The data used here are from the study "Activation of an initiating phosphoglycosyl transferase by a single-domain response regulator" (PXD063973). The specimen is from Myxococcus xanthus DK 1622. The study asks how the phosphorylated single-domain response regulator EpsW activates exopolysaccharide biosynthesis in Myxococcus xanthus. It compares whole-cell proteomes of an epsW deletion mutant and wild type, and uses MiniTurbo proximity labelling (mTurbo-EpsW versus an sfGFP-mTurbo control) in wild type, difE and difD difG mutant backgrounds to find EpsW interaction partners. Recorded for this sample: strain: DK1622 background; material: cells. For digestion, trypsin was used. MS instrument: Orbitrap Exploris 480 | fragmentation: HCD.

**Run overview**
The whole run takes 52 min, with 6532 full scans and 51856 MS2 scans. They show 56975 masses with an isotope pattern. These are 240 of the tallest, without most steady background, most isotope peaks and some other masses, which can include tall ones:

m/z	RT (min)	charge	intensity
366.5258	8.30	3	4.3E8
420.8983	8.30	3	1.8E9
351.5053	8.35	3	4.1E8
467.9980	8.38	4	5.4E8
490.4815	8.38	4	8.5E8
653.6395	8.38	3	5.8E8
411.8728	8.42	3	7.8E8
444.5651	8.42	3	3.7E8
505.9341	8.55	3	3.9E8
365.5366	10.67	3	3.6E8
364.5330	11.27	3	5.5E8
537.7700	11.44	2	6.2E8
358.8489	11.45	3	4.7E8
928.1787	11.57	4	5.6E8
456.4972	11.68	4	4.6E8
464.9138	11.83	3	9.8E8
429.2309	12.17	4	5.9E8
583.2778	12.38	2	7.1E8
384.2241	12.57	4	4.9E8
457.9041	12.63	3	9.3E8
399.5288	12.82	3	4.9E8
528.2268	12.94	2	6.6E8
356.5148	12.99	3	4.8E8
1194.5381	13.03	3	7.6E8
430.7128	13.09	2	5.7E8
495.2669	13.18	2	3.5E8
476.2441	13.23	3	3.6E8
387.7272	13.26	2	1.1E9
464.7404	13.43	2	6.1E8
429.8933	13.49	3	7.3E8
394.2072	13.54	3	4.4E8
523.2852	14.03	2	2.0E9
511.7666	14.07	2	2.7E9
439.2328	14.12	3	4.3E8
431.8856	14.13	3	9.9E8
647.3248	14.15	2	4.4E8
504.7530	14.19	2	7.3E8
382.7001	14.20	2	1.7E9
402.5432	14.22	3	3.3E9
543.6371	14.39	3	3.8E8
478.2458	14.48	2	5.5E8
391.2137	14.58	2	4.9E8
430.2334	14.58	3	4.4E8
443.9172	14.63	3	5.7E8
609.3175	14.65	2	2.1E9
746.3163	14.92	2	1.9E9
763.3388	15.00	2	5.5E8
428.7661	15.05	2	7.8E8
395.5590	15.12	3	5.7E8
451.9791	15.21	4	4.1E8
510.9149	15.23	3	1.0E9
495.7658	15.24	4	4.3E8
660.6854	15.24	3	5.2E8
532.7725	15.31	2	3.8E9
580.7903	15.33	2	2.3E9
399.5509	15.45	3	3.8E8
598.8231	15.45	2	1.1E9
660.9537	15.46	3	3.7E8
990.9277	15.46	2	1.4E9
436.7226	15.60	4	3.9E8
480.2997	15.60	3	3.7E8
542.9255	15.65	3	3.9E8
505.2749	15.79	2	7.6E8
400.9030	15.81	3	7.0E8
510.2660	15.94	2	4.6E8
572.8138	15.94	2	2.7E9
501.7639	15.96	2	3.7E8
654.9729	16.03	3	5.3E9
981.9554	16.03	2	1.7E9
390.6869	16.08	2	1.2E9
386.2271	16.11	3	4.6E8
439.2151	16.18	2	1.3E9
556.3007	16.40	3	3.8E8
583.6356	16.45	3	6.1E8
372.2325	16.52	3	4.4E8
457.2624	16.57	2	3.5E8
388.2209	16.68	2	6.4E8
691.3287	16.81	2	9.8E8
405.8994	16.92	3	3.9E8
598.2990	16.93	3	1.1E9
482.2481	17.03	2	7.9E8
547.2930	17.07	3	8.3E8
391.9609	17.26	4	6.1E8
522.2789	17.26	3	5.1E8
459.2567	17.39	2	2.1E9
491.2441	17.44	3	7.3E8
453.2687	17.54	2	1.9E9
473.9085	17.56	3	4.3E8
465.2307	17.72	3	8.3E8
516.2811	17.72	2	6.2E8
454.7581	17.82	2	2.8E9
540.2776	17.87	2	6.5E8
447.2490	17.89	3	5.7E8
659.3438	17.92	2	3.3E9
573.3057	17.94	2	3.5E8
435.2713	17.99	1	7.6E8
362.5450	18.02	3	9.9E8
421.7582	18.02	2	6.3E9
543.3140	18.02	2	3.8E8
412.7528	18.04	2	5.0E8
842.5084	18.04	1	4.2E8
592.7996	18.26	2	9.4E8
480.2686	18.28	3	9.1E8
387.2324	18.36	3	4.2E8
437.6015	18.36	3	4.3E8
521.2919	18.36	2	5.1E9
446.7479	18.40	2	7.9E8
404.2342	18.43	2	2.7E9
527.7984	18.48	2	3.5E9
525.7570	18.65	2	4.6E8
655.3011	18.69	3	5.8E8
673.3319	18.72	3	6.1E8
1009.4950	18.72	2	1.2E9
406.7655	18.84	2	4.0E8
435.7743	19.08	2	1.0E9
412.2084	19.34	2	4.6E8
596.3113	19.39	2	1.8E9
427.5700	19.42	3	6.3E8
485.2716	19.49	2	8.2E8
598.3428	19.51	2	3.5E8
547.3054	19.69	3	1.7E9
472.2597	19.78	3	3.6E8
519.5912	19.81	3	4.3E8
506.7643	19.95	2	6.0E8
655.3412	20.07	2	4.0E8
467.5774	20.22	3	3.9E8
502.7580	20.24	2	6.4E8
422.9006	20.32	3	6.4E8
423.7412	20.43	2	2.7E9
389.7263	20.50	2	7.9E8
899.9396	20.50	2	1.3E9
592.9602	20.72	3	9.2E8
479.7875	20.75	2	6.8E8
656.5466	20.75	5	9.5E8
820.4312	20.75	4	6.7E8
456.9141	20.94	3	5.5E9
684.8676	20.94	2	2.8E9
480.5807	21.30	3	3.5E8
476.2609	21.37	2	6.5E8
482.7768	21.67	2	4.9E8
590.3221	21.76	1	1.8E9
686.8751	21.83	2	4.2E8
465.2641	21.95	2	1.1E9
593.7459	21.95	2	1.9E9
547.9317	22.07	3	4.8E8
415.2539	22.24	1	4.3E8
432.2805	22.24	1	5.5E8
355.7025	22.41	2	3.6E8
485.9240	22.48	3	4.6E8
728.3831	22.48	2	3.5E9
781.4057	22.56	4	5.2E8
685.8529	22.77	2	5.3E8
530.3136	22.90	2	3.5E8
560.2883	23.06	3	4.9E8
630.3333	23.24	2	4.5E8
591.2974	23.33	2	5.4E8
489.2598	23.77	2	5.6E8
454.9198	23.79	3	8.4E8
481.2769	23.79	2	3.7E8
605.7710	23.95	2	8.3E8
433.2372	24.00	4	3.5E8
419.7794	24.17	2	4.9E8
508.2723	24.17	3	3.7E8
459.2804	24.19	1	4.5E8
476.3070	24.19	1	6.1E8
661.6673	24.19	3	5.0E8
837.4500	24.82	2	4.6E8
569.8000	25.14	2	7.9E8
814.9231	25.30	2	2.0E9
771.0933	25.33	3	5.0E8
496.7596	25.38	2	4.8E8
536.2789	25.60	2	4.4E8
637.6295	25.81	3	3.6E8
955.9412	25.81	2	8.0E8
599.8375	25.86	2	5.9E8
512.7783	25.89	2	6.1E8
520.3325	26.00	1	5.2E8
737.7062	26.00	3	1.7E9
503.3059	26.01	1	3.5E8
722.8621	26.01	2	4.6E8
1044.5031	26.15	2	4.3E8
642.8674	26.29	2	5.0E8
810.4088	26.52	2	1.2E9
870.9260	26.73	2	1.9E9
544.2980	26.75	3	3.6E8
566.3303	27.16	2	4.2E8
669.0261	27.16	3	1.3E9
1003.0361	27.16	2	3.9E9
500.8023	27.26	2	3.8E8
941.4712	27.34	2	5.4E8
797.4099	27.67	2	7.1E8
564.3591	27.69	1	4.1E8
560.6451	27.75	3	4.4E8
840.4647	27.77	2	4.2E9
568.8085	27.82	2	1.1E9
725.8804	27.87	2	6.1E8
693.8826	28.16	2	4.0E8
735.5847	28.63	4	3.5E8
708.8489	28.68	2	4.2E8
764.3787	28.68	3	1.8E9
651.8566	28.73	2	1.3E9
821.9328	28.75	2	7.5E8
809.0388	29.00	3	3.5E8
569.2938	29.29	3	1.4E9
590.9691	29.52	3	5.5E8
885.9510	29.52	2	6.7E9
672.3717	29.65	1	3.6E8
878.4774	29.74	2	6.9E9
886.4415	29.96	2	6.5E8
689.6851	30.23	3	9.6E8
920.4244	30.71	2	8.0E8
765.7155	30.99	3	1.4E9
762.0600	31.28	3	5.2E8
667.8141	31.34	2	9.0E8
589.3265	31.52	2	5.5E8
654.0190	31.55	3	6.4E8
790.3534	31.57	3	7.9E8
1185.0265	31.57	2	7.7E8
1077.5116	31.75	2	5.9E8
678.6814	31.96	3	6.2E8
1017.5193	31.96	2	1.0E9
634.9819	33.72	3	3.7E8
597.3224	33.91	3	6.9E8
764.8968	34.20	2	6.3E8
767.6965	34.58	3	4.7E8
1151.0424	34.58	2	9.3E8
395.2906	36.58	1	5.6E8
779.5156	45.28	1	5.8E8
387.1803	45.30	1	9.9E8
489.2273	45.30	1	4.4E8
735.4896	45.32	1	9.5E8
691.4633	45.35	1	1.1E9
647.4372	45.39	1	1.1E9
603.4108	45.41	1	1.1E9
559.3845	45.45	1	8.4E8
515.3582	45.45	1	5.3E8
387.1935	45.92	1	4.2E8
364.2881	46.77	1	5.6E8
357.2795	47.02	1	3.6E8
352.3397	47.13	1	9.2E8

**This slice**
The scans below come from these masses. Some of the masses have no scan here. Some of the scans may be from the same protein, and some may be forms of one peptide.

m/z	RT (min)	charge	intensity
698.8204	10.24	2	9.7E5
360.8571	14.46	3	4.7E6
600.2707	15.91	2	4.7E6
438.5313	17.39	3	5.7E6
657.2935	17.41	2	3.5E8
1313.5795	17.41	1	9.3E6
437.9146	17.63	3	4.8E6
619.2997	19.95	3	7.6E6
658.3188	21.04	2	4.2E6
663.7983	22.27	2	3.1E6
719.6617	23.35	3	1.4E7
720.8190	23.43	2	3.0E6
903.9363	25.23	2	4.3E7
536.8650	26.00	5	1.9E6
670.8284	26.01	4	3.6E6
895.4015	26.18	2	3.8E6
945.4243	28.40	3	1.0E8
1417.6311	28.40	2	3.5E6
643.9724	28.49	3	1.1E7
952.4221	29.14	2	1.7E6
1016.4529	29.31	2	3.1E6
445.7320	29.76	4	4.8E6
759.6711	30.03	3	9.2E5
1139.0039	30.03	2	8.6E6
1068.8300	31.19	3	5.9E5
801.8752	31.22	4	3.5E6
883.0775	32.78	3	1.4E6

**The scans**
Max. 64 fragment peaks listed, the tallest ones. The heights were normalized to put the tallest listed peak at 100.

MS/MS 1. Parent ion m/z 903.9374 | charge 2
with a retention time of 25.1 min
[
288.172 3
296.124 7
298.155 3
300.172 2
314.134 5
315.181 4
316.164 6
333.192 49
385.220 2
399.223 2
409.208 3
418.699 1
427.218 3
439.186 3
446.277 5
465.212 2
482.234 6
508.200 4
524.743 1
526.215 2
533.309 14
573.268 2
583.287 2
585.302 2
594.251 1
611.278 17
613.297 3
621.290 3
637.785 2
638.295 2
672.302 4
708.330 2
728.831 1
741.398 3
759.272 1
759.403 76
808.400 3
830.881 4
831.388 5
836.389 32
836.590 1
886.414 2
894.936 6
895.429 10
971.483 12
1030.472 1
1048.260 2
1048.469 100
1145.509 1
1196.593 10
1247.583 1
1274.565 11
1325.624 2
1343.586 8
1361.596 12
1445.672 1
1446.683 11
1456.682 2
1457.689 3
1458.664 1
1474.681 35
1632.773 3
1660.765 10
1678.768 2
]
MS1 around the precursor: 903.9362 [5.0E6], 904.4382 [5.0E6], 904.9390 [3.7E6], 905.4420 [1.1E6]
Match: [-17.0265]-QVRDEPQPDPESIWK [confident]
Source protein: 2-oxoisovalerate dehydrogenase subunit alpha (MXAN_4564, Q1D3P1)
Fragment ions: 1048.469 b(9)+; 759.403 y(6)+; 333.192 y(2)+; 1474.681 b(13)+; 836.389 b(7)+; 611.278 b(5)+; 533.309 y(4)+; 971.483 y(8)+; 1361.596 b(12)+; 1446.683 a(13)+; 1274.565 b(11)+; 1660.765 b(14)+; 895.429 p-NH3++; 1196.593 y(10)+; 1343.586 b(12)-H2O+; 296.124 internal-PES-H2O; 316.164 y(2)-NH3+; 894.936 p-H2O++; 482.234 b(4)+; 314.134 internal-PES; 831.388 b(14)++ 13C; 446.277 y(3)+; 830.881 b(14)++; 315.181 y(2)-H2O+; 672.302 b(12)-H2O++; 613.297 internal-PESIW; 427.218 internal-PESI; 439.186 internal-PDPE; 1632.773 a(14)+; 1457.689 b(13)-H2O+ 13C; 741.398 y(6)-H2O+; 526.215 internal-PDPES; 1456.682 b(13)-H2O+; 708.330 b(6)+; 465.212 b(4)-NH3+; 583.287 a(5)+; 637.785 b(11)++; 300.172 internal-IW; 573.268 b(10)++; 728.831 b(13)-H2O++; 594.251 b(5)-NH3+; 418.699 b(7)++; 524.743 b(9)++

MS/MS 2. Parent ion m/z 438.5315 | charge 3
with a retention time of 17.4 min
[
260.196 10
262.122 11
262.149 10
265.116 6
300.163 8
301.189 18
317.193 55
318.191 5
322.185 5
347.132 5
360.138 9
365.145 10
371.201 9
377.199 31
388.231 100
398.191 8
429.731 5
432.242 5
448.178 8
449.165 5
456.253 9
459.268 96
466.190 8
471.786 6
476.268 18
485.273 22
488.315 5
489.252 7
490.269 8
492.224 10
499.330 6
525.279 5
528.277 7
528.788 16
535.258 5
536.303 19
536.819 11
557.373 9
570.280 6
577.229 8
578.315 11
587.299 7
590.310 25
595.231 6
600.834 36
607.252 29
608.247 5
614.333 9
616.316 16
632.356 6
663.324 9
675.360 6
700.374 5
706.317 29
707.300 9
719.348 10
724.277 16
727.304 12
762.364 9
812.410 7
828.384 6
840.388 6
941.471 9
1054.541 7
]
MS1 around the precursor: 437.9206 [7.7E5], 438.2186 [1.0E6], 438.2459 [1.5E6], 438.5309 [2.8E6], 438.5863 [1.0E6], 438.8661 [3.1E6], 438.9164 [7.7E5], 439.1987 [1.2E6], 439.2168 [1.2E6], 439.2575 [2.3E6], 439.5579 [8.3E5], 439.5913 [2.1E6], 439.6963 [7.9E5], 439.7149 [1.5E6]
Match: NSYTEEMAAAAR [confident]
Source protein: 2-oxoisovalerate dehydrogenase subunit alpha (MXAN_4564, Q1D3P1)
Fragment ions: 388.231 y(4)+; 459.268 y(5)+; 317.193 y(3)+; 590.310 y(6)+; 724.277 b(6)+; 365.145 b(3)+; 719.348 y(7)+; 360.138 internal-TEE; 371.201 y(4)-NH3+; 448.178 b(4)-H2O+; 466.190 b(4)+; 300.163 y(3)-NH3+; 577.229 b(5)-H2O+; 595.231 b(5)+; 265.116 internal-YT; 449.165 b(4)-NH3+; 347.132 b(3)-H2O+

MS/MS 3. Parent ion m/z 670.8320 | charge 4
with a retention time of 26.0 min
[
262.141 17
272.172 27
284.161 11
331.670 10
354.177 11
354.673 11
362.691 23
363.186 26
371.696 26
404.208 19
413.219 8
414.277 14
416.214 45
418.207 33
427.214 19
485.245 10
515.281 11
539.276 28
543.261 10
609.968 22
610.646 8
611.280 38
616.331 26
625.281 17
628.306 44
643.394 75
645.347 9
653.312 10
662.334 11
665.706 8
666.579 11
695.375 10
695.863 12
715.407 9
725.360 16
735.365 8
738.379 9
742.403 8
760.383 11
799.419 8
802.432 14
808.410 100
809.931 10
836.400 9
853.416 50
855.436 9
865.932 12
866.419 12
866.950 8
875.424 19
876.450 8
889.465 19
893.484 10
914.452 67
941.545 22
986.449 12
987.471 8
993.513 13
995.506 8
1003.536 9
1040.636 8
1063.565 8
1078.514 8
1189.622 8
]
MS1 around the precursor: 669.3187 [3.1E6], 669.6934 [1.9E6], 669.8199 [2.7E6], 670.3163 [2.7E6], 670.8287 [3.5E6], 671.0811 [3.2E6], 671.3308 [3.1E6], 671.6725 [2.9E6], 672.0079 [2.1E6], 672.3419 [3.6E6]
Match: QVRDEPQPDPESIWKHIYAEDK [confident]
Source protein: 2-oxoisovalerate dehydrogenase subunit alpha (MXAN_4564, Q1D3P1)
Fragment ions: 808.410 y(13)++; 914.452 y(15)++; 853.416 b(7)+; 628.306 b(5)+; 611.280 b(5)-NH3+; 418.207 b(7)-H2O++; 539.276 y(13)+++; 363.186 b(6)++; 609.968 y(15)+++; 875.424 y(7)+; 427.214 b(7)++; 625.281 y(5)+; 262.141 y(2)+; 725.360 b(6)+; 865.932 y(14)++; 666.579 p-NH3++++; 354.673 b(6)-NH3++; 354.177 b(6)-H2O++; 695.375 y(11)++; 738.379 y(6)+; 836.400 b(7)-NH3+; 1003.536 y(8)+; 1189.622 y(9)+; 799.419 y(13)-H2O++

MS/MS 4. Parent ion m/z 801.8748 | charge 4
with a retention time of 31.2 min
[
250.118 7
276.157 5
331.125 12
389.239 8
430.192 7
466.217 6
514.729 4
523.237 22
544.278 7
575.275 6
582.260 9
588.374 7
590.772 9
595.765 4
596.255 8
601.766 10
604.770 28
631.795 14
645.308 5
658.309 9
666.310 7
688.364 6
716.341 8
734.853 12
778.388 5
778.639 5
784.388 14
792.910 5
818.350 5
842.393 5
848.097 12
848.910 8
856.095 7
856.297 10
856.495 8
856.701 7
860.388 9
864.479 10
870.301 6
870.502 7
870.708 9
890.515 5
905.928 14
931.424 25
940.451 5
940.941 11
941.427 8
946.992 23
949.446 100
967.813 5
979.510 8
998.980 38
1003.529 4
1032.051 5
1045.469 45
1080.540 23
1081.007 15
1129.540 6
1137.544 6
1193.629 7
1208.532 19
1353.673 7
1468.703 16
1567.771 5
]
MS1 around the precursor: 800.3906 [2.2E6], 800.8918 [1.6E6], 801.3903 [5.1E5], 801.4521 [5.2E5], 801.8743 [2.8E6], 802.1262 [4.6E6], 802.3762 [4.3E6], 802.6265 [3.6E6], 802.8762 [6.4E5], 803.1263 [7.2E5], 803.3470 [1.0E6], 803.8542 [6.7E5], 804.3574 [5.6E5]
Match: LYGHSSASGANYVSNEVDC[+57.0215]LTDFEAKLEK [confident]
Source protein: 2-oxoisovalerate dehydrogenase subunit alpha (MXAN_4564, Q1D3P1)
Fragment ions: 949.446 y(16)++; 1045.469 b(11)+; 998.980 y(17)++; 604.770 b(12)++; 931.424 b(10)+; 523.237 b(11)++; 1208.532 b(12)+; 1468.703 y(12)+; 784.388 y(13)++; 905.928 y(15)++; 331.125 internal-SNE; 734.853 y(12)++; 940.941 y(16)-NH3++; 864.479 y(7)+; 860.388 b(9)+; 389.239 y(3)+; 716.341 b(7)+; 979.510 y(8)+; 848.910 y(14)++; 596.255 b(12)-NH3++; 588.374 y(5)+; 1193.629 y(10)+; 430.192 internal-VSNE; 1353.673 y(11)+; 1137.544 y(19)++; 466.217 b(10)++; 645.308 b(6)+; 1567.771 y(13)+; 276.157 y(2)+; 940.451 y(16)-H2O++; 514.729 b(11)-NH3++; 595.765 b(12)-H2O++

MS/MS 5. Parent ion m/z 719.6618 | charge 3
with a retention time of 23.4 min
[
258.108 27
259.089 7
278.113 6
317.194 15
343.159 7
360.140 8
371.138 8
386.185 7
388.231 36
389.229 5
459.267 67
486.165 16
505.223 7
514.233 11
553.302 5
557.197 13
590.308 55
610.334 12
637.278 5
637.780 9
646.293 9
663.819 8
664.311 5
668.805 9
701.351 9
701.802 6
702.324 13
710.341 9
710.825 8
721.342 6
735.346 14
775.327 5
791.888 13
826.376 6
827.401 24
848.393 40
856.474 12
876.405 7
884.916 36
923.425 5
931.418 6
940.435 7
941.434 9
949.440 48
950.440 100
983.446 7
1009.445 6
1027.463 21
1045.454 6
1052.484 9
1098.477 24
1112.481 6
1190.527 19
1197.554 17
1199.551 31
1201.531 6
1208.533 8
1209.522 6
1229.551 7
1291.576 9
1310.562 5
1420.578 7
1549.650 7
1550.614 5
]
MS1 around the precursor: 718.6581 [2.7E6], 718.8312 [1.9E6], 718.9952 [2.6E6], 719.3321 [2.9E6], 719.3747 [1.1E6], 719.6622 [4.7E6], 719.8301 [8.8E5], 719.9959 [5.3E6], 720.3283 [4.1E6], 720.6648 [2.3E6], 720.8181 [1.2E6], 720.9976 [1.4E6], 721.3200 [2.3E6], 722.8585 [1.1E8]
Compared with scan 2, this peptide measures about 843.39 Da heavier. Shared peaks include scan 2's y(3)+, y(4)+, y(5)+ and y(6)+. Shifted by that mass: that scan's b(3)+ to 1208.533 (b(10)+ here).
Match: EQMDALRNSYTEEMAAAAR [confident]
Source protein: 2-oxoisovalerate dehydrogenase subunit alpha (MXAN_4564, Q1D3P1)
Fragment ions: 950.440 y(17)++; 459.267 y(5)+; 590.308 y(6)+; 949.440 y(9)+; 848.393 y(8)+; 388.231 y(4)+; 884.916 y(16)++; 1199.551 y(11)+; 258.108 b(2)+; 827.401 y(15)++; 1027.463 b(9)-H2O+; 1190.527 b(10)-H2O+; 486.165 b(4)-H2O+; 317.194 y(3)+; 735.346 y(13)++; 791.888 y(14)++; 557.197 b(5)-H2O+; 702.324 y(7)-NH3+; 514.233 b(9)-H2O++; 646.293 b(11)-H2O++; 1291.576 b(11)-H2O+; 941.434 y(17)-H2O++; 1208.533 b(10)+; 360.140 internal-TEE; 371.138 b(3)-H2O+; 940.435 b(8)-H2O+; 1549.650 b(13)-H2O+; 876.405 y(16)-NH3++; 931.418 y(9)-H2O+; 775.327 b(13)-H2O++

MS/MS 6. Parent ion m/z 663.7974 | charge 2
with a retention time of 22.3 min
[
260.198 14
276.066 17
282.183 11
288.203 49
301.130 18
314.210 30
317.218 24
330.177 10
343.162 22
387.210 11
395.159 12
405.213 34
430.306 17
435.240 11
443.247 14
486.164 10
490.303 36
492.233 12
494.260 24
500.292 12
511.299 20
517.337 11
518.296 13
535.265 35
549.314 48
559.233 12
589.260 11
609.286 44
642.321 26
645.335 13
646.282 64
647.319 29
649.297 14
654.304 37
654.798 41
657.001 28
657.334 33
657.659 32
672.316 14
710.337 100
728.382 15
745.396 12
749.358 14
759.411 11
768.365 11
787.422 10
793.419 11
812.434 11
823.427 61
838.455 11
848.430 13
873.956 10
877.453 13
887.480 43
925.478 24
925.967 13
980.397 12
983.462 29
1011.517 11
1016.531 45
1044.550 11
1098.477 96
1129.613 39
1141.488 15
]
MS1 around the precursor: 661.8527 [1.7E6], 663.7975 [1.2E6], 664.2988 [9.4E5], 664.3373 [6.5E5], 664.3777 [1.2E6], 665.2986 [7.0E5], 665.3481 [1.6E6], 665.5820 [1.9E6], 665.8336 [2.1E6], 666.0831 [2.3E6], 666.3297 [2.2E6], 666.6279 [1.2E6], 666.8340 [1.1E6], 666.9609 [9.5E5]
Match: EVDC[+57.0215]LTDFEAK [confident]
Source protein: 2-oxoisovalerate dehydrogenase subunit alpha (MXAN_4564, Q1D3P1)
Fragment ions: 710.337 y(6)+; 1098.477 y(9)+; 823.427 y(7)+; 609.286 y(5)+; 654.798 p-H2O++; 983.462 y(8)+; 494.260 y(4)+; 980.397 b(8)+; 492.233 y(8)++; 486.164 b(4)-H2O+

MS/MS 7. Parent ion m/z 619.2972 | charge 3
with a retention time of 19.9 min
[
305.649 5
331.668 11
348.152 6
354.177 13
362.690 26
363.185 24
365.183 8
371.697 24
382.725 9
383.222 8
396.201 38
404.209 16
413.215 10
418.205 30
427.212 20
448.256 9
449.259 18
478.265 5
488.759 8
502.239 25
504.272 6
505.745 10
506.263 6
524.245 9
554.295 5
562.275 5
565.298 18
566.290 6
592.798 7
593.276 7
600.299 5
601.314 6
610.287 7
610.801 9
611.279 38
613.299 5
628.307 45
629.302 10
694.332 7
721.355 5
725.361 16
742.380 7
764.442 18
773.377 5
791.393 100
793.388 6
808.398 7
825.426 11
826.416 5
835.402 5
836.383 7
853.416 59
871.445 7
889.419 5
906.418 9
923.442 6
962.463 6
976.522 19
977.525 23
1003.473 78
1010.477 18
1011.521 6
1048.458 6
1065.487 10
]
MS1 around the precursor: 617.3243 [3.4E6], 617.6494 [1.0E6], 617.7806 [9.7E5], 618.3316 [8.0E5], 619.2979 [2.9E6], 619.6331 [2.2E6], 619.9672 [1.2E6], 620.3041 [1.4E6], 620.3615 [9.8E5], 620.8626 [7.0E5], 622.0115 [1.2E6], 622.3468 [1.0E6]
Compared with scan 3, the neutral mass is about 824.43 Da lighter. The peaks in common include that scan's b(5)+, b(6)+, b(6)++, b(7)+ and b(7)++. Shifted by that mass, divided by the ion's charge: that scan's y(9)+ to 365.183 (y(2)+ here), y(13)++ to 396.201 (y(6)++ here), y(15)++ to 502.239 (y(8)++ here).
Match: QVRDEPQPDPESIW[+31.9898]K [fairly confident]
Source protein: 2-oxoisovalerate dehydrogenase subunit alpha (MXAN_4564, Q1D3P1)
Fragment ions: 791.393 y(6)+; 1003.473 y(8)+; 853.416 b(7)+; 628.307 b(5)+; 396.201 y(6)++; 611.279 b(5)-NH3+; 418.205 b(7)-H2O++; 502.239 y(8)++; 363.185 b(6)++; 427.212 b(7)++; 565.298 y(4)+; 725.361 b(6)+; 354.177 b(6)-H2O++; 825.426 a(7)+; 1065.487 b(9)+; 906.418 y(7)+; 524.245 b(9)-H2O++; 365.183 y(2)+; 610.287 b(5)-H2O+; 836.383 b(7)-NH3+; 1048.458 b(9)-NH3+; 348.152 y(2)-NH3+; 835.402 b(7)-H2O+; 773.377 y(6)-H2O+; 613.299 p-H2O+++; 478.265 y(3)+; 305.649 b(5)-H2O++

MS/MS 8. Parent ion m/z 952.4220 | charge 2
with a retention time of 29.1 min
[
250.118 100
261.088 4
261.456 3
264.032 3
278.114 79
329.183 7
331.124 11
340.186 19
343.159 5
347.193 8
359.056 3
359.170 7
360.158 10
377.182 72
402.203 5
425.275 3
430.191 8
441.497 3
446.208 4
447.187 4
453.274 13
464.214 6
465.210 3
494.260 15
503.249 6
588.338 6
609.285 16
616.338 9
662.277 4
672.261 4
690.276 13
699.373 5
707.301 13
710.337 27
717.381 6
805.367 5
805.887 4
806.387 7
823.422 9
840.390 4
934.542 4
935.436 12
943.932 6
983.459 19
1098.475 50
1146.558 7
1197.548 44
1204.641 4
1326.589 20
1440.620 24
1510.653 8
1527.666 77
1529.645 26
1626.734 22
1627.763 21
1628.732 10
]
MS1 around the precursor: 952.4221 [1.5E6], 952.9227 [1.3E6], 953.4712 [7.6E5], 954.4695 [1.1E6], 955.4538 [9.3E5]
Against scan 6, the neutral mass is about 577.25 Da heavier. The peaks in common include that scan's y(4)+, y(5)+, y(6)+, y(7)+, y(8)+ and y(9)+.
Match: NYVSNEVDC[+57.0215]LTDFEAK [confident]
Source protein: 2-oxoisovalerate dehydrogenase subunit alpha (MXAN_4564, Q1D3P1)
Fragment ions: 250.118 a(2)+; 278.114 b(2)+; 1527.666 y(13)+; 377.182 b(3)+; 1098.475 y(9)+; 1197.548 y(10)+; 710.337 y(6)+; 1440.620 y(12)+; 1626.734 y(14)+; 1326.589 y(11)+; 983.459 y(8)+; 609.285 y(5)+; 494.260 y(4)+; 690.276 b(6)-NH3+; 707.301 b(6)+; 331.124 internal-SNE; 360.158 b(3)-NH3+; 823.422 y(7)+; 430.191 internal-VSNE; 347.193 y(3)+; 329.183 y(3)-H2O+; 359.170 b(3)-H2O+; 806.387 y(7)-NH3+; 464.214 b(4)+; 343.159 internal-NEV; 261.088 b(2)-NH3+; 447.187 b(4)-NH3+; 446.208 b(4)-H2O+

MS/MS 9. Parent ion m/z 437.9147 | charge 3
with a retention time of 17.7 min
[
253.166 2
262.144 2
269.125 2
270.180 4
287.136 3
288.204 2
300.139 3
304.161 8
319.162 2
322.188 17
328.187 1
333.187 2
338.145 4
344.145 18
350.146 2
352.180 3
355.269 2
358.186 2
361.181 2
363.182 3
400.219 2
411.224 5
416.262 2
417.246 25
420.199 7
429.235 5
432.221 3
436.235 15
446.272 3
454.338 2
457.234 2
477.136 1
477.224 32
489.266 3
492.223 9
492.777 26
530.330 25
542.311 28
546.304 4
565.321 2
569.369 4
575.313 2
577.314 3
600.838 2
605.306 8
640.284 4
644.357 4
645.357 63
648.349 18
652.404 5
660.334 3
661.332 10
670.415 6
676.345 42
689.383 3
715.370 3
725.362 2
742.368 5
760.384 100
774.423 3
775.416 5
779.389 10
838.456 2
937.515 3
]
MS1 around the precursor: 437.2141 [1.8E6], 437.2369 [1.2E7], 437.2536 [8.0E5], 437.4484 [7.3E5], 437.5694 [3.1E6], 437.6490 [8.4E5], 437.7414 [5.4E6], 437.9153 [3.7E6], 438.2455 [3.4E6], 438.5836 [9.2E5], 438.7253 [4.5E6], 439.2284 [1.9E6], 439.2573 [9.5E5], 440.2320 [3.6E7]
Match: EVVIRPEGLGDK [fairly confident]
Source protein: DUF3137 domain-containing protein (MXAN_0957, Q1DDQ5)
Fragment ions: 542.311 y(10)++; 492.777 y(9)++; 436.235 y(8)++; 715.370 y(7)+; 489.266 y(5)+; 319.162 y(3)+; 262.144 y(2)+; 358.186 y(7)++; 328.187 b(3)+

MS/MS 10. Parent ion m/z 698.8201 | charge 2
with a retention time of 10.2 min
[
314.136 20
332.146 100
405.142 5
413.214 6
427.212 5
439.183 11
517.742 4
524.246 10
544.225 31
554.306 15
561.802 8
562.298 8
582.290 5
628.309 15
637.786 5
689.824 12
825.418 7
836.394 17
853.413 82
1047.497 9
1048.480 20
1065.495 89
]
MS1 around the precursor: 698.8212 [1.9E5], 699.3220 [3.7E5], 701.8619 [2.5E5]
Relative to scan 3, the neutral mass is about 1283.67 Da lighter. Recurring here: that scan's b(5)+, b(7)+ and b(7)++.
Match: QVRDEPQPDPES [leaning]
Source protein: 2-oxoisovalerate dehydrogenase subunit alpha (MXAN_4564, Q1D3P1), if the peptide is right
Fragment ions: 332.146 y(3)+; 1065.495 b(9)+; 853.413 b(7)+; 544.225 y(5)+; 1048.480 b(9)-NH3+; 314.136 y(3)-H2O+; 836.394 b(7)-NH3+; 628.309 b(5)+; 439.183 internal-PDPE; 524.246 b(9)-H2O++; 825.418 a(7)+; 427.212 b(7)++; 637.786 b(11)-NH3++

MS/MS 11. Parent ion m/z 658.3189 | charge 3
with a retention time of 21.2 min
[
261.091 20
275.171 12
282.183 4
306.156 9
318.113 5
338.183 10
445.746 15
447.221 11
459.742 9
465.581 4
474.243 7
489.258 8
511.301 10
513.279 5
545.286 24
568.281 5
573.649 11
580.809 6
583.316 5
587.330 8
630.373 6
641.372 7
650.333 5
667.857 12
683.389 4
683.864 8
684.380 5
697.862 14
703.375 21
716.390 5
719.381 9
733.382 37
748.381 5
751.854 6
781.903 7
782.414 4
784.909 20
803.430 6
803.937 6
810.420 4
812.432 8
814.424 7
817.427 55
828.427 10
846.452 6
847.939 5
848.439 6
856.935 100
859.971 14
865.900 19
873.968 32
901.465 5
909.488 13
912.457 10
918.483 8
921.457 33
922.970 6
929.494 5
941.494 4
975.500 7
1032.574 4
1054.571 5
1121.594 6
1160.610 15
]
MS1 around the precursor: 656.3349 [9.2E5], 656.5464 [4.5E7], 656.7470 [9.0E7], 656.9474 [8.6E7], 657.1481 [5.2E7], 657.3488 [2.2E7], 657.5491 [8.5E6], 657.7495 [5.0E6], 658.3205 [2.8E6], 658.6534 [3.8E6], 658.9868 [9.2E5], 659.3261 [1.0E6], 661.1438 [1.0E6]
Match: MEGSYAGRPLTLETEYR [confident]
Source protein: DUF3137 domain-containing protein (MXAN_0957, Q1DDQ5)
Fragment ions: 856.935 y(15)++; 921.457 y(16)++; 703.375 y(12)++; 261.091 b(2)+; 784.909 y(13)++; 667.857 y(11)++; 447.221 y(7)-H2O++; 338.183 y(2)+; 828.427 y(14)++; 912.457 y(16)-H2O++; 1121.594 y(9)+; 848.439 y(15)-H2O++ 13C; 318.113 b(3)+; 847.939 y(15)-H2O++

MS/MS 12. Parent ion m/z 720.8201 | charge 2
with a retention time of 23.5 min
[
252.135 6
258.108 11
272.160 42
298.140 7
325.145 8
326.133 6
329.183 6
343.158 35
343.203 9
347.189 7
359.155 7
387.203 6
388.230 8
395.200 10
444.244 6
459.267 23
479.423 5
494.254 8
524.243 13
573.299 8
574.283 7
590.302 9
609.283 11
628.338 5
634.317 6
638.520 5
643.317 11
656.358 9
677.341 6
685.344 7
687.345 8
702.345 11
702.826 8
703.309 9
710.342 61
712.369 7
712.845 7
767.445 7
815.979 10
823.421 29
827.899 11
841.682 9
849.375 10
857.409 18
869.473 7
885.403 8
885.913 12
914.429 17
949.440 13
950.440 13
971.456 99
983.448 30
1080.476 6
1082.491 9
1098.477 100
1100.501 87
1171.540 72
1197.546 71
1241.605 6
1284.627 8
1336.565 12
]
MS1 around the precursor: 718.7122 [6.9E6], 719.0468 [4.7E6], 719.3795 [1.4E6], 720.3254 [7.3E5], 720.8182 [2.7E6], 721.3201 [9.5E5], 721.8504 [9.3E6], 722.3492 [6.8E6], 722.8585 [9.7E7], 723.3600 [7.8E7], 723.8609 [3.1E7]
Compared with scan 6, this peptide measures about 114.05 Da heavier. Shared peaks include that scan's y(4)+, y(5)+, y(6)+, y(7)+, y(8)+ and y(9)+.
Match: NEVDC[+57.0215]LTDFEAK [confident]
Source protein: 2-oxoisovalerate dehydrogenase subunit alpha (MXAN_4564, Q1D3P1)
Fragment ions: 1098.477 y(9)+; 1197.546 y(10)+; 710.342 y(6)+; 343.158 b(3)+; 983.448 y(8)+; 823.421 y(7)+; 609.283 y(5)+; 494.254 y(4)+; 325.145 b(3)-H2O+; 347.189 y(3)+; 1080.476 y(9)-H2O+; 326.133 b(3)-NH3+; 329.183 y(3)-H2O+

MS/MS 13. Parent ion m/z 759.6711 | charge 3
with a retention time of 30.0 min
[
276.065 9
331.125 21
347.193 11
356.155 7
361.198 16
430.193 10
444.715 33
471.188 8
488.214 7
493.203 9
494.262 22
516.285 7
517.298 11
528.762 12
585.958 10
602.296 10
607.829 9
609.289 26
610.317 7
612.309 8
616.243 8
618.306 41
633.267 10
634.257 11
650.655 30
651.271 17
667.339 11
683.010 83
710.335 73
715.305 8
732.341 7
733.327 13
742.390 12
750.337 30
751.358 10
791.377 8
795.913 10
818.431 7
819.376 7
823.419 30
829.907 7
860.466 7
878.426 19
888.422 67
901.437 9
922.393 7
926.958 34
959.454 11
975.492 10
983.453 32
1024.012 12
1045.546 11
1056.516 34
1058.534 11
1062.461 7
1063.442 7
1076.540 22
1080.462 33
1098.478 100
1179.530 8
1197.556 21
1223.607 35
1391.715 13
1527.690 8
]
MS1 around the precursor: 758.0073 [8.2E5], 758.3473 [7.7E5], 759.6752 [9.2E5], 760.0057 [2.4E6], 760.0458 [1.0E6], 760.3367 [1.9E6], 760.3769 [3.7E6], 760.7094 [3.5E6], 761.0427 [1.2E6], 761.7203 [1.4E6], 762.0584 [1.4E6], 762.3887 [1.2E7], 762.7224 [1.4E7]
Relative to scan 8, the neutral mass is about 373.16 Da heavier. The peaks in common include that scan's y(4)+, y(5)+, y(6)+, y(7)+, y(8)+, y(9)+, y(10)+ and y(13)+. Moved by the same mass: scan 8's b(2)+ to 651.271 (b(7)+ here), b(3)+ to 750.337 (b(8)+ here), b(6)+ to 1080.462 (b(11)+ here).
Match: SASGANYVSNEVDC[+57.0215]LTDFEAK [confident]
Source protein: 2-oxoisovalerate dehydrogenase subunit alpha (MXAN_4564, Q1D3P1)
Fragment ions: 1098.478 y(9)+; 710.335 y(6)+; 1080.462 b(11)+; 983.453 y(8)+; 750.337 b(8)+; 823.419 y(7)+; 609.289 y(5)+; 494.262 y(4)+; 1197.556 y(10)+; 331.125 internal-SNE; 651.271 b(7)+; 733.327 b(8)-NH3+; 347.193 y(3)+; 634.257 b(7)-NH3+; 633.267 b(7)-H2O+; 430.193 internal-VSNE; 276.065 internal-DC[+57.0215]; 1179.530 b(12)+; 1527.690 y(13)+; 471.188 b(6)-NH3+; 732.341 b(8)-H2O+; 1062.461 b(11)-H2O+; 488.214 b(6)+; 356.155 b(5)-H2O+; 819.376 b(9)-H2O+; 1063.442 b(11)-NH3+

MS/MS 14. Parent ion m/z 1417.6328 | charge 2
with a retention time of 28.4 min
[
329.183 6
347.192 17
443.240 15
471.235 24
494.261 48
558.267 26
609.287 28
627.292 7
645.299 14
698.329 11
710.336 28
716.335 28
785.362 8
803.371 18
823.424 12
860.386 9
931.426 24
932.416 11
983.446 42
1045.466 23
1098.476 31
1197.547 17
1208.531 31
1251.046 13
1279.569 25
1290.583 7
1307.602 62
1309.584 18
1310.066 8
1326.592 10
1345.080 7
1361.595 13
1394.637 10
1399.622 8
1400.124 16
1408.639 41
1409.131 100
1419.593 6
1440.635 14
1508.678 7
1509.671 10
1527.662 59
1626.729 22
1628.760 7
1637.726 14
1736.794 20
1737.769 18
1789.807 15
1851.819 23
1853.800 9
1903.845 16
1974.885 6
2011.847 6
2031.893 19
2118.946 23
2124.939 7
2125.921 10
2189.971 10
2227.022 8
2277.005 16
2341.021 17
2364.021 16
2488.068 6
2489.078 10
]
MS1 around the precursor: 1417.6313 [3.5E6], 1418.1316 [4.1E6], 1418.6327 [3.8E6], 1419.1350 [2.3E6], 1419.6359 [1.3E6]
Relative to scan 4, this peptide measures about 370.22 Da lighter. Shared peaks include that scan's b(6)+, b(7)+, b(9)+, b(10)+, b(11)+ and b(12)+. Moved by the same mass: scan 4's y(7)+ to 494.261 (y(4)+ here), y(8)+ to 609.287 (y(5)+ here), y(10)+ to 823.424 (y(7)+ here), y(11)+ to 983.446 (y(8)+ here), y(12)+ to 1098.476 (y(9)+ here).
Match: LYGHSSASGANYVSNEVDC[+57.0215]LTDFEAK [confident]
Source protein: 2-oxoisovalerate dehydrogenase subunit alpha (MXAN_4564, Q1D3P1)
Fragment ions: 1409.131 p-NH3++; 1307.602 b(13)+; 1527.662 y(13)+; 494.261 y(4)+; 983.446 y(8)+; 1408.639 p-H2O++; 1208.531 b(12)+; 1098.476 y(9)+; 710.336 y(6)+; 609.287 y(5)+; 716.335 b(7)+; 558.267 b(5)+; 1279.569 y(24)++; 931.426 b(10)+; 471.235 b(4)+; 1851.819 b(18)+; 2118.946 y(19)+; 1045.466 b(11)+; 1626.729 y(14)+; 1736.794 b(17)+; 2031.893 y(18)+; 803.371 b(8)+; 1197.547 y(10)+; 347.192 y(3)+; 2341.021 b(22)+; 2364.021 y(22)+; 1903.845 y(16)+; 2277.005 y(21)+; 1789.807 y(15)+; 443.240 a(4)+; 1440.635 y(12)+; 1637.726 b(16)+; 645.299 b(6)+; 1251.046 y(23)++; 823.424 y(7)+; 698.329 b(7)-H2O+; 1509.671 y(13)-H2O+; 2189.971 y(20)+; 2489.078 b(23)+ 13C; 1326.592 y(11)+; 1394.637 b(14)+; 860.386 b(9)+; 785.362 b(8)-H2O+; 1508.678 b(15)+; 627.292 b(6)-H2O+; 1290.583 b(13)-NH3+; 2124.939 b(20)+; 1974.885 y(17)+; 329.183 y(3)-H2O+; 2011.847 b(19)+; 2488.068 b(23)+

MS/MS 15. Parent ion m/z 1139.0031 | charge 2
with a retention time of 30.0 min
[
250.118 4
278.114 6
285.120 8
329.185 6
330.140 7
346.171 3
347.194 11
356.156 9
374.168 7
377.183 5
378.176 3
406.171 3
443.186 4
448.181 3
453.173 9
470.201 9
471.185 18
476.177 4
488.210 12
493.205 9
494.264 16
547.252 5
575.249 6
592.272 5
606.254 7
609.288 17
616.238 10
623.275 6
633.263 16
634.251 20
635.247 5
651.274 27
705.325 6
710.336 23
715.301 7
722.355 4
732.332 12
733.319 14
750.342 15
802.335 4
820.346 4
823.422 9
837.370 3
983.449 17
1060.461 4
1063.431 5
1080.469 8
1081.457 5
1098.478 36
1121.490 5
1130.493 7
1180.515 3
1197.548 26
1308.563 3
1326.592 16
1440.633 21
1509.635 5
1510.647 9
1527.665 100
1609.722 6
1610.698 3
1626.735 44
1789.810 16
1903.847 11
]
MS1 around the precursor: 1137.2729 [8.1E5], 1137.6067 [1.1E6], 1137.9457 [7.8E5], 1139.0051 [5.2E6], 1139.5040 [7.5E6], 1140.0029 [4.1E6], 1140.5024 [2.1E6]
The same neutral mass as scan 13, in a different charge state and at about the same time. The peaks in common include scan 13's y(4)+, y(5)+, y(6)+, y(7)+, y(8)+, y(9)+, y(10)+ and y(13)+.
Match: SASGANYVSNEVDC[+57.0215]LTDFEAK [confident]
Source protein: 2-oxoisovalerate dehydrogenase subunit alpha (MXAN_4564, Q1D3P1)
Fragment ions: 1527.665 y(13)+; 1626.735 y(14)+; 1098.478 y(9)+; 651.274 b(7)+; 1197.548 y(10)+; 710.336 y(6)+; 1440.633 y(12)+; 634.251 b(7)-NH3+; 471.185 b(6)-NH3+; 609.288 y(5)+; 983.449 y(8)+; 494.264 y(4)+; 633.263 b(7)-H2O+; 1326.592 y(11)+; 1789.810 y(15)+; 750.342 b(8)+; 733.319 b(8)-NH3+; 488.210 b(6)+; 732.332 b(8)-H2O+; 1903.847 y(16)+; 347.194 y(3)+; 470.201 b(6)-H2O+; 356.156 b(5)-H2O+; 1510.647 y(13)-NH3+; 823.422 y(7)+; 285.120 b(4)-H2O+; 1080.469 b(11)+; 374.168 b(5)+; 330.140 internal-SGAN; 1130.493 p-NH3++; 278.114 internal-NY; 1609.722 y(14)-NH3+; 329.185 y(3)-H2O+; 623.275 a(7)+; 1081.457 y(9)-NH3+; 1063.431 b(11)-NH3+; 377.183 internal-NYV; 820.346 b(9)-NH3+; 250.118 internal-NY-CO; 346.171 a(5)+; 837.370 b(9)+; 1180.515 y(10)-NH3+; 406.171 internal-GANY

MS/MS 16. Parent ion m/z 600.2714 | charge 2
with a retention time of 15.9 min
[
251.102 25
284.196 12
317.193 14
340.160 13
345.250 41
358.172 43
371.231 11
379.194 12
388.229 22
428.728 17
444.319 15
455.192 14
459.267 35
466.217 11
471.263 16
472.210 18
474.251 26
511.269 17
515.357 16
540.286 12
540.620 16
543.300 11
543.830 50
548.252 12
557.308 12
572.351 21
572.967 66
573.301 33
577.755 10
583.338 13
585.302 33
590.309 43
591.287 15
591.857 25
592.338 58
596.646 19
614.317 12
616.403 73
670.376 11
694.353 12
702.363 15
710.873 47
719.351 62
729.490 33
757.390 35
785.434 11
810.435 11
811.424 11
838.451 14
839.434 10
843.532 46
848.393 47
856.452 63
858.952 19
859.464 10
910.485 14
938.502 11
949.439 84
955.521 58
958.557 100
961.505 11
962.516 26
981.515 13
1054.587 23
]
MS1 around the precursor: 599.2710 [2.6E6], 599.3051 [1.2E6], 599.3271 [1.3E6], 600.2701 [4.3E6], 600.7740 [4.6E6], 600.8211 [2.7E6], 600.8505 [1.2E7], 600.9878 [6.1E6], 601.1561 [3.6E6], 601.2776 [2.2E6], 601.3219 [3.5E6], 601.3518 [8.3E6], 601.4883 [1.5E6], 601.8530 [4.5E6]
Relative to scan 2, this peptide measures about 114.04 Da lighter. Recurring here: that scan's y(3)+, y(4)+, y(5)+, y(6)+ and y(7)+. Shifted by that mass: scan 2's b(3)+ to 251.102 (b(2)+ here).
Match: SYTEEMAAAAR [confident]
Source protein: 2-oxoisovalerate dehydrogenase subunit alpha (MXAN_4564, Q1D3P1)
Fragment ions: 949.439 y(9)+; 719.351 y(7)+; 848.393 y(8)+; 590.309 y(6)+; 459.267 y(5)+; 251.102 b(2)+; 388.229 y(4)+; 317.193 y(3)+; 466.217 y(9)-H2O++

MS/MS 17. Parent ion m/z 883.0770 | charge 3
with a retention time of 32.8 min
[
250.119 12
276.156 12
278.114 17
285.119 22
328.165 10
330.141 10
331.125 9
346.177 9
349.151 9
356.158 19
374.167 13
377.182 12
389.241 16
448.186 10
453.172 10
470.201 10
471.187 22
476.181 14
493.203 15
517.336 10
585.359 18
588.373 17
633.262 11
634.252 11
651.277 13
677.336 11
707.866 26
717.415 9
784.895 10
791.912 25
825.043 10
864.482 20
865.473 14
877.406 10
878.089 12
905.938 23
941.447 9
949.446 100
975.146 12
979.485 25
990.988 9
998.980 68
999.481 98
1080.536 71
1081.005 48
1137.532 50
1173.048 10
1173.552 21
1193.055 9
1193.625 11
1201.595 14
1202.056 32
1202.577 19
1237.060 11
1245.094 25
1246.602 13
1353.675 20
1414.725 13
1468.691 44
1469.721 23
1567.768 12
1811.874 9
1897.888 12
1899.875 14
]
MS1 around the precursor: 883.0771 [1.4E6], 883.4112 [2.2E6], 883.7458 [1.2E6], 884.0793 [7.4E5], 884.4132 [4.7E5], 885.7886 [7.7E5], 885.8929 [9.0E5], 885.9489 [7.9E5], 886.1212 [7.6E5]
Compared with scan 15, the neutral mass is about 370.22 Da heavier. Recurring here: that scan's b(5)+ and b(7)+. Shifted by that mass: that scan's y(3)+ to 717.415 (y(6)+ here), y(4)+ to 864.482 (y(7)+ here), y(8)+ to 1353.675 (y(11)+ here), y(9)+ to 1468.691 (y(12)+ here), y(10)+ to 1567.768 (y(13)+ here).
Match: SASGANYVSNEVDC[+57.0215]LTDFEAKLEK [confident]
Source protein: 2-oxoisovalerate dehydrogenase subunit alpha (MXAN_4564, Q1D3P1)
Fragment ions: 949.446 y(16)++; 999.481 y(17)++ 13C; 998.980 y(17)++; 1137.532 y(19)++; 1468.691 y(12)+; 1245.094 y(22)++; 905.938 y(15)++; 471.187 b(6)-NH3+; 285.119 b(4)-H2O+; 1173.552 y(20)++ 13C; 864.482 y(7)+; 1353.675 y(11)+; 356.158 b(5)-H2O+; 278.114 internal-NY; 588.373 y(5)+; 389.241 y(3)+; 651.277 b(7)+; 374.167 b(5)+; 377.182 internal-NYV; 1897.888 y(16)+; 1567.768 y(13)+; 276.156 y(2)+; 250.119 internal-NY-CO; 634.252 b(7)-NH3+; 677.336 y(11)++; 633.262 b(7)-H2O+; 330.141 internal-SGAN; 517.336 y(4)+; 877.406 p-NH3+++; 1173.048 y(20)++; 470.201 b(6)-H2O+; 349.151 internal-ANY; 717.415 y(6)+; 331.125 internal-SNE; 1193.055 y(21)-NH3++

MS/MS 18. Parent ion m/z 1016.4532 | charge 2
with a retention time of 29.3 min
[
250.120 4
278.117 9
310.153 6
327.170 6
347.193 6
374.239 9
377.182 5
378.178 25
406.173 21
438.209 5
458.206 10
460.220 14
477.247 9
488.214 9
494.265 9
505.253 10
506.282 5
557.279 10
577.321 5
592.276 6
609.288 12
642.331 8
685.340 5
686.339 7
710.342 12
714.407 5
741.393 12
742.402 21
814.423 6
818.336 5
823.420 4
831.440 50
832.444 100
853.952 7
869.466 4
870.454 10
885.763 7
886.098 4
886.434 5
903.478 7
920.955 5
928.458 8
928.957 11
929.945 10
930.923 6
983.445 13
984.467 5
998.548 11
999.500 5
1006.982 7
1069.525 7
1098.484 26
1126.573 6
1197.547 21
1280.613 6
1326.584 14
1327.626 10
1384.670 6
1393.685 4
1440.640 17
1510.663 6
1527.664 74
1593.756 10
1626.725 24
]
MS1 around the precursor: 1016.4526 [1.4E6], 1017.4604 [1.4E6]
Compared with scan 8, this peptide measures about 128.06 Da heavier. Shared peaks include scan 8's y(7)+, y(8)+, y(9)+, y(10)+, y(11)+, y(12)+, y(13)+ and y(14)+. Shifted by that mass: that scan's b(2)+ to 406.173 (b(4)+ here), b(4)+ to 592.276 (b(6)+ here).
Match: GANYVSNEVDC[+57.0215]LTDFEAK [confident]
Source protein: 2-oxoisovalerate dehydrogenase subunit alpha (MXAN_4564, Q1D3P1)
Fragment ions: 1527.664 y(13)+; 1098.484 y(9)+; 378.178 a(4)+; 1626.725 y(14)+; 1197.547 y(10)+; 406.173 b(4)+; 1440.640 y(12)+; 1326.584 y(11)+; 983.445 y(8)+; 710.342 y(6)+; 609.288 y(5)+; 494.265 y(4)+; 488.214 b(5)-NH3+; 592.276 b(6)+; 1510.663 y(13)-NH3+; 347.193 y(3)+; 818.336 b(8)-NH3+; 377.182 internal-NYV; 823.420 y(7)+

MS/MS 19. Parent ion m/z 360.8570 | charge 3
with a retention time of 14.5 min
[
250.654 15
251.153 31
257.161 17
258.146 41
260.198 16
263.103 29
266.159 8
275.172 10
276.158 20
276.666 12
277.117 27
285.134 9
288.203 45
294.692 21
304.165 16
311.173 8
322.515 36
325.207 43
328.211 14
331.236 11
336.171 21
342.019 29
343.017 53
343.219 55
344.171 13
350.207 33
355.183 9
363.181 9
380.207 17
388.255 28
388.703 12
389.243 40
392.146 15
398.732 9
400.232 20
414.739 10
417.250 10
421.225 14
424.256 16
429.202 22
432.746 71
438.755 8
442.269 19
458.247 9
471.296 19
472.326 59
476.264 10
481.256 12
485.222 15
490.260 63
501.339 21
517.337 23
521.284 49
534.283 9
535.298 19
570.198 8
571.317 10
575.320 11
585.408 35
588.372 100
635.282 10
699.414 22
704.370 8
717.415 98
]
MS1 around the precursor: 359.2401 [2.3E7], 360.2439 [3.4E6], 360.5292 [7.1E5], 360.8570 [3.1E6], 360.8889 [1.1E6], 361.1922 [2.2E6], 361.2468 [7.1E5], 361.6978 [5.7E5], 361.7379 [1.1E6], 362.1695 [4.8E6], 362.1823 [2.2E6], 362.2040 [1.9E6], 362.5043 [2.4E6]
Against scan 17, the neutral mass is about 1566.66 Da lighter. Recurring here: scan 17's y(2)+, y(3)+, y(4)+, y(5)+ and y(6)+.
Match: TDFEAKLEK [confident]
Source protein: 2-oxoisovalerate dehydrogenase subunit alpha (MXAN_4564, Q1D3P1)
Fragment ions: 588.372 y(5)+; 717.415 y(6)+; 432.746 y(7)++; 490.260 y(8)++; 258.146 y(2)-H2O+; 389.243 y(3)+; 350.207 y(6)-H2O++; 517.337 y(4)+; 699.414 y(6)-H2O+; 294.692 y(5)++; 276.158 y(2)+; 442.269 internal-EAKL; 250.654 y(4)-NH3++; 392.146 internal-DFE; 481.256 y(8)-H2O++; 355.183 p-NH3+++

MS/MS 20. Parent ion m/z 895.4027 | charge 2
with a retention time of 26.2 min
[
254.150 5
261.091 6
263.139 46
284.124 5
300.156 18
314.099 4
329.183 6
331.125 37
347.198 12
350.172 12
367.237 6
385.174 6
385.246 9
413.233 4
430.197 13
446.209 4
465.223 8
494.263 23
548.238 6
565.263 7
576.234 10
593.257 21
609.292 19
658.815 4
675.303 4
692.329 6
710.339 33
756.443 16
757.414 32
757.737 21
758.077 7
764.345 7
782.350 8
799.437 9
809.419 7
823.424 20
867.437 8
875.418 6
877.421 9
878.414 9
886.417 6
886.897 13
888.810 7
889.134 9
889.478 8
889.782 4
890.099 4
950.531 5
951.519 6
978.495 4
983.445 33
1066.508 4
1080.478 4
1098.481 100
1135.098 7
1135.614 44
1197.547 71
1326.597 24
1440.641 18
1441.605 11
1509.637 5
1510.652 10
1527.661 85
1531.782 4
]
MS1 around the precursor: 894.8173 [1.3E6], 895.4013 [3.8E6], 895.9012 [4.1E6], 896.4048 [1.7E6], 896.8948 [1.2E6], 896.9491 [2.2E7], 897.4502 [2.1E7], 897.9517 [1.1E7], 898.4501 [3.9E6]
Against scan 8, this peptide measures about 114.04 Da lighter. Shared peaks include scan 8's y(6)+, y(7)+, y(8)+, y(9)+, y(10)+, y(11)+, y(12)+ and y(13)+. Moved by the same mass: scan 8's b(3)+ to 263.139 (b(2)+ here), b(4)+ to 350.172 (b(3)+ here), b(6)+ to 593.257 (b(5)+ here).
Match: YVSNEVDC[+57.0215]LTDFEAK [confident]
Source protein: 2-oxoisovalerate dehydrogenase subunit alpha (MXAN_4564, Q1D3P1)
Fragment ions: 1098.481 y(9)+; 1527.661 y(13)+; 1197.547 y(10)+; 263.139 b(2)+; 331.125 internal-SNE; 983.445 y(8)+; 710.339 y(6)+; 1326.597 y(11)+; 494.263 y(4)+; 593.257 b(5)+; 823.424 y(7)+; 609.292 y(5)+; 1440.641 y(12)+; 430.197 internal-VSNE; 886.897 p-NH3++; 347.198 y(3)+; 350.172 b(3)+; 1510.652 y(13)-NH3+; 576.234 b(5)-NH3+; 764.345 y(13)++; 565.263 a(5)+; 329.183 y(3)-H2O+; 692.329 b(6)+; 1080.478 b(9)+; 675.303 b(6)-NH3+; 446.209 b(4)-H2O+

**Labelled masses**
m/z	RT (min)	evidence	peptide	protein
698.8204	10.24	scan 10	QVRDEPQPDPES (uncertain)	2-oxoisovalerate dehydrogenase subunit alpha (Q1D3P1), if the peptide is right
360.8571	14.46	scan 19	TDFEAKLEK	2-oxoisovalerate dehydrogenase subunit alpha (Q1D3P1)
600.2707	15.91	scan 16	SYTEEMAAAAR	2-oxoisovalerate dehydrogenase subunit alpha (Q1D3P1)
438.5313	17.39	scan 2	NSYTEEMAAAAR	2-oxoisovalerate dehydrogenase subunit alpha (Q1D3P1)
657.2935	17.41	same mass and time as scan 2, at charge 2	NSYTEEMAAAAR	2-oxoisovalerate dehydrogenase subunit alpha (Q1D3P1)
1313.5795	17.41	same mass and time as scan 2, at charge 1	NSYTEEMAAAAR	2-oxoisovalerate dehydrogenase subunit alpha (Q1D3P1)
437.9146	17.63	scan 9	EVVIRPEGLGDK	DUF3137 domain-containing protein (Q1DDQ5)
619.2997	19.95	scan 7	QVRDEPQPDPESIW[+31.9898]K	2-oxoisovalerate dehydrogenase subunit alpha (Q1D3P1)
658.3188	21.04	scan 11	MEGSYAGRPLTLETEYR	DUF3137 domain-containing protein (Q1DDQ5)
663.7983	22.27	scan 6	EVDC[+57.0215]LTDFEAK	2-oxoisovalerate dehydrogenase subunit alpha (Q1D3P1)
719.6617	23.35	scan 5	EQMDALRNSYTEEMAAAAR	2-oxoisovalerate dehydrogenase subunit alpha (Q1D3P1)
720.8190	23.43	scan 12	NEVDC[+57.0215]LTDFEAK	2-oxoisovalerate dehydrogenase subunit alpha (Q1D3P1)
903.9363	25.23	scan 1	[-17.0265]-QVRDEPQPDPESIWK	2-oxoisovalerate dehydrogenase subunit alpha (Q1D3P1)
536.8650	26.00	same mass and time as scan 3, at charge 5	QVRDEPQPDPESIWKHIYAEDK	2-oxoisovalerate dehydrogenase subunit alpha (Q1D3P1)
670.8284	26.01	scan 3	QVRDEPQPDPESIWKHIYAEDK	2-oxoisovalerate dehydrogenase subunit alpha (Q1D3P1)
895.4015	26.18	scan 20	YVSNEVDC[+57.0215]LTDFEAK	2-oxoisovalerate dehydrogenase subunit alpha (Q1D3P1)
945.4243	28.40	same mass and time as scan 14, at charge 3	LYGHSSASGANYVSNEVDC[+57.0215]LTDFEAK	2-oxoisovalerate dehydrogenase subunit alpha (Q1D3P1)
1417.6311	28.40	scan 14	LYGHSSASGANYVSNEVDC[+57.0215]LTDFEAK	2-oxoisovalerate dehydrogenase subunit alpha (Q1D3P1)
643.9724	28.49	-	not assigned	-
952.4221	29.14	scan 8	NYVSNEVDC[+57.0215]LTDFEAK	2-oxoisovalerate dehydrogenase subunit alpha (Q1D3P1)
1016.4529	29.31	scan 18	GANYVSNEVDC[+57.0215]LTDFEAK	2-oxoisovalerate dehydrogenase subunit alpha (Q1D3P1)
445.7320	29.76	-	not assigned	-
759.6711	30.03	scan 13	SASGANYVSNEVDC[+57.0215]LTDFEAK	2-oxoisovalerate dehydrogenase subunit alpha (Q1D3P1)
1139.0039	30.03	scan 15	SASGANYVSNEVDC[+57.0215]LTDFEAK	2-oxoisovalerate dehydrogenase subunit alpha (Q1D3P1)
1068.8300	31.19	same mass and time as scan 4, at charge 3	LYGHSSASGANYVSNEVDC[+57.0215]LTDFEAKLEK	2-oxoisovalerate dehydrogenase subunit alpha (Q1D3P1)
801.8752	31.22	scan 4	LYGHSSASGANYVSNEVDC[+57.0215]LTDFEAKLEK	2-oxoisovalerate dehydrogenase subunit alpha (Q1D3P1)
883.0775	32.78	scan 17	SASGANYVSNEVDC[+57.0215]LTDFEAKLEK	2-oxoisovalerate dehydrogenase subunit alpha (Q1D3P1)

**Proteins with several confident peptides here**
- Scans 1, 2, 3, 4, 5, 6, 7, 8, 12, 13, 14, 15, 16, 17, 18, 19 and 20: 15 peptides of 2-oxoisovalerate dehydrogenase subunit alpha (MXAN_4564, Q1D3P1). These scans cover residues 261-289 and 296-336 of its 336 residues. Scan 10 may belong here too.
- Scans 9 and 11: 2 peptides of DUF3137 domain-containing protein (MXAN_0957, Q1DDQ5). These scans cover residues 77-93 and 116-127 of its 237 residues.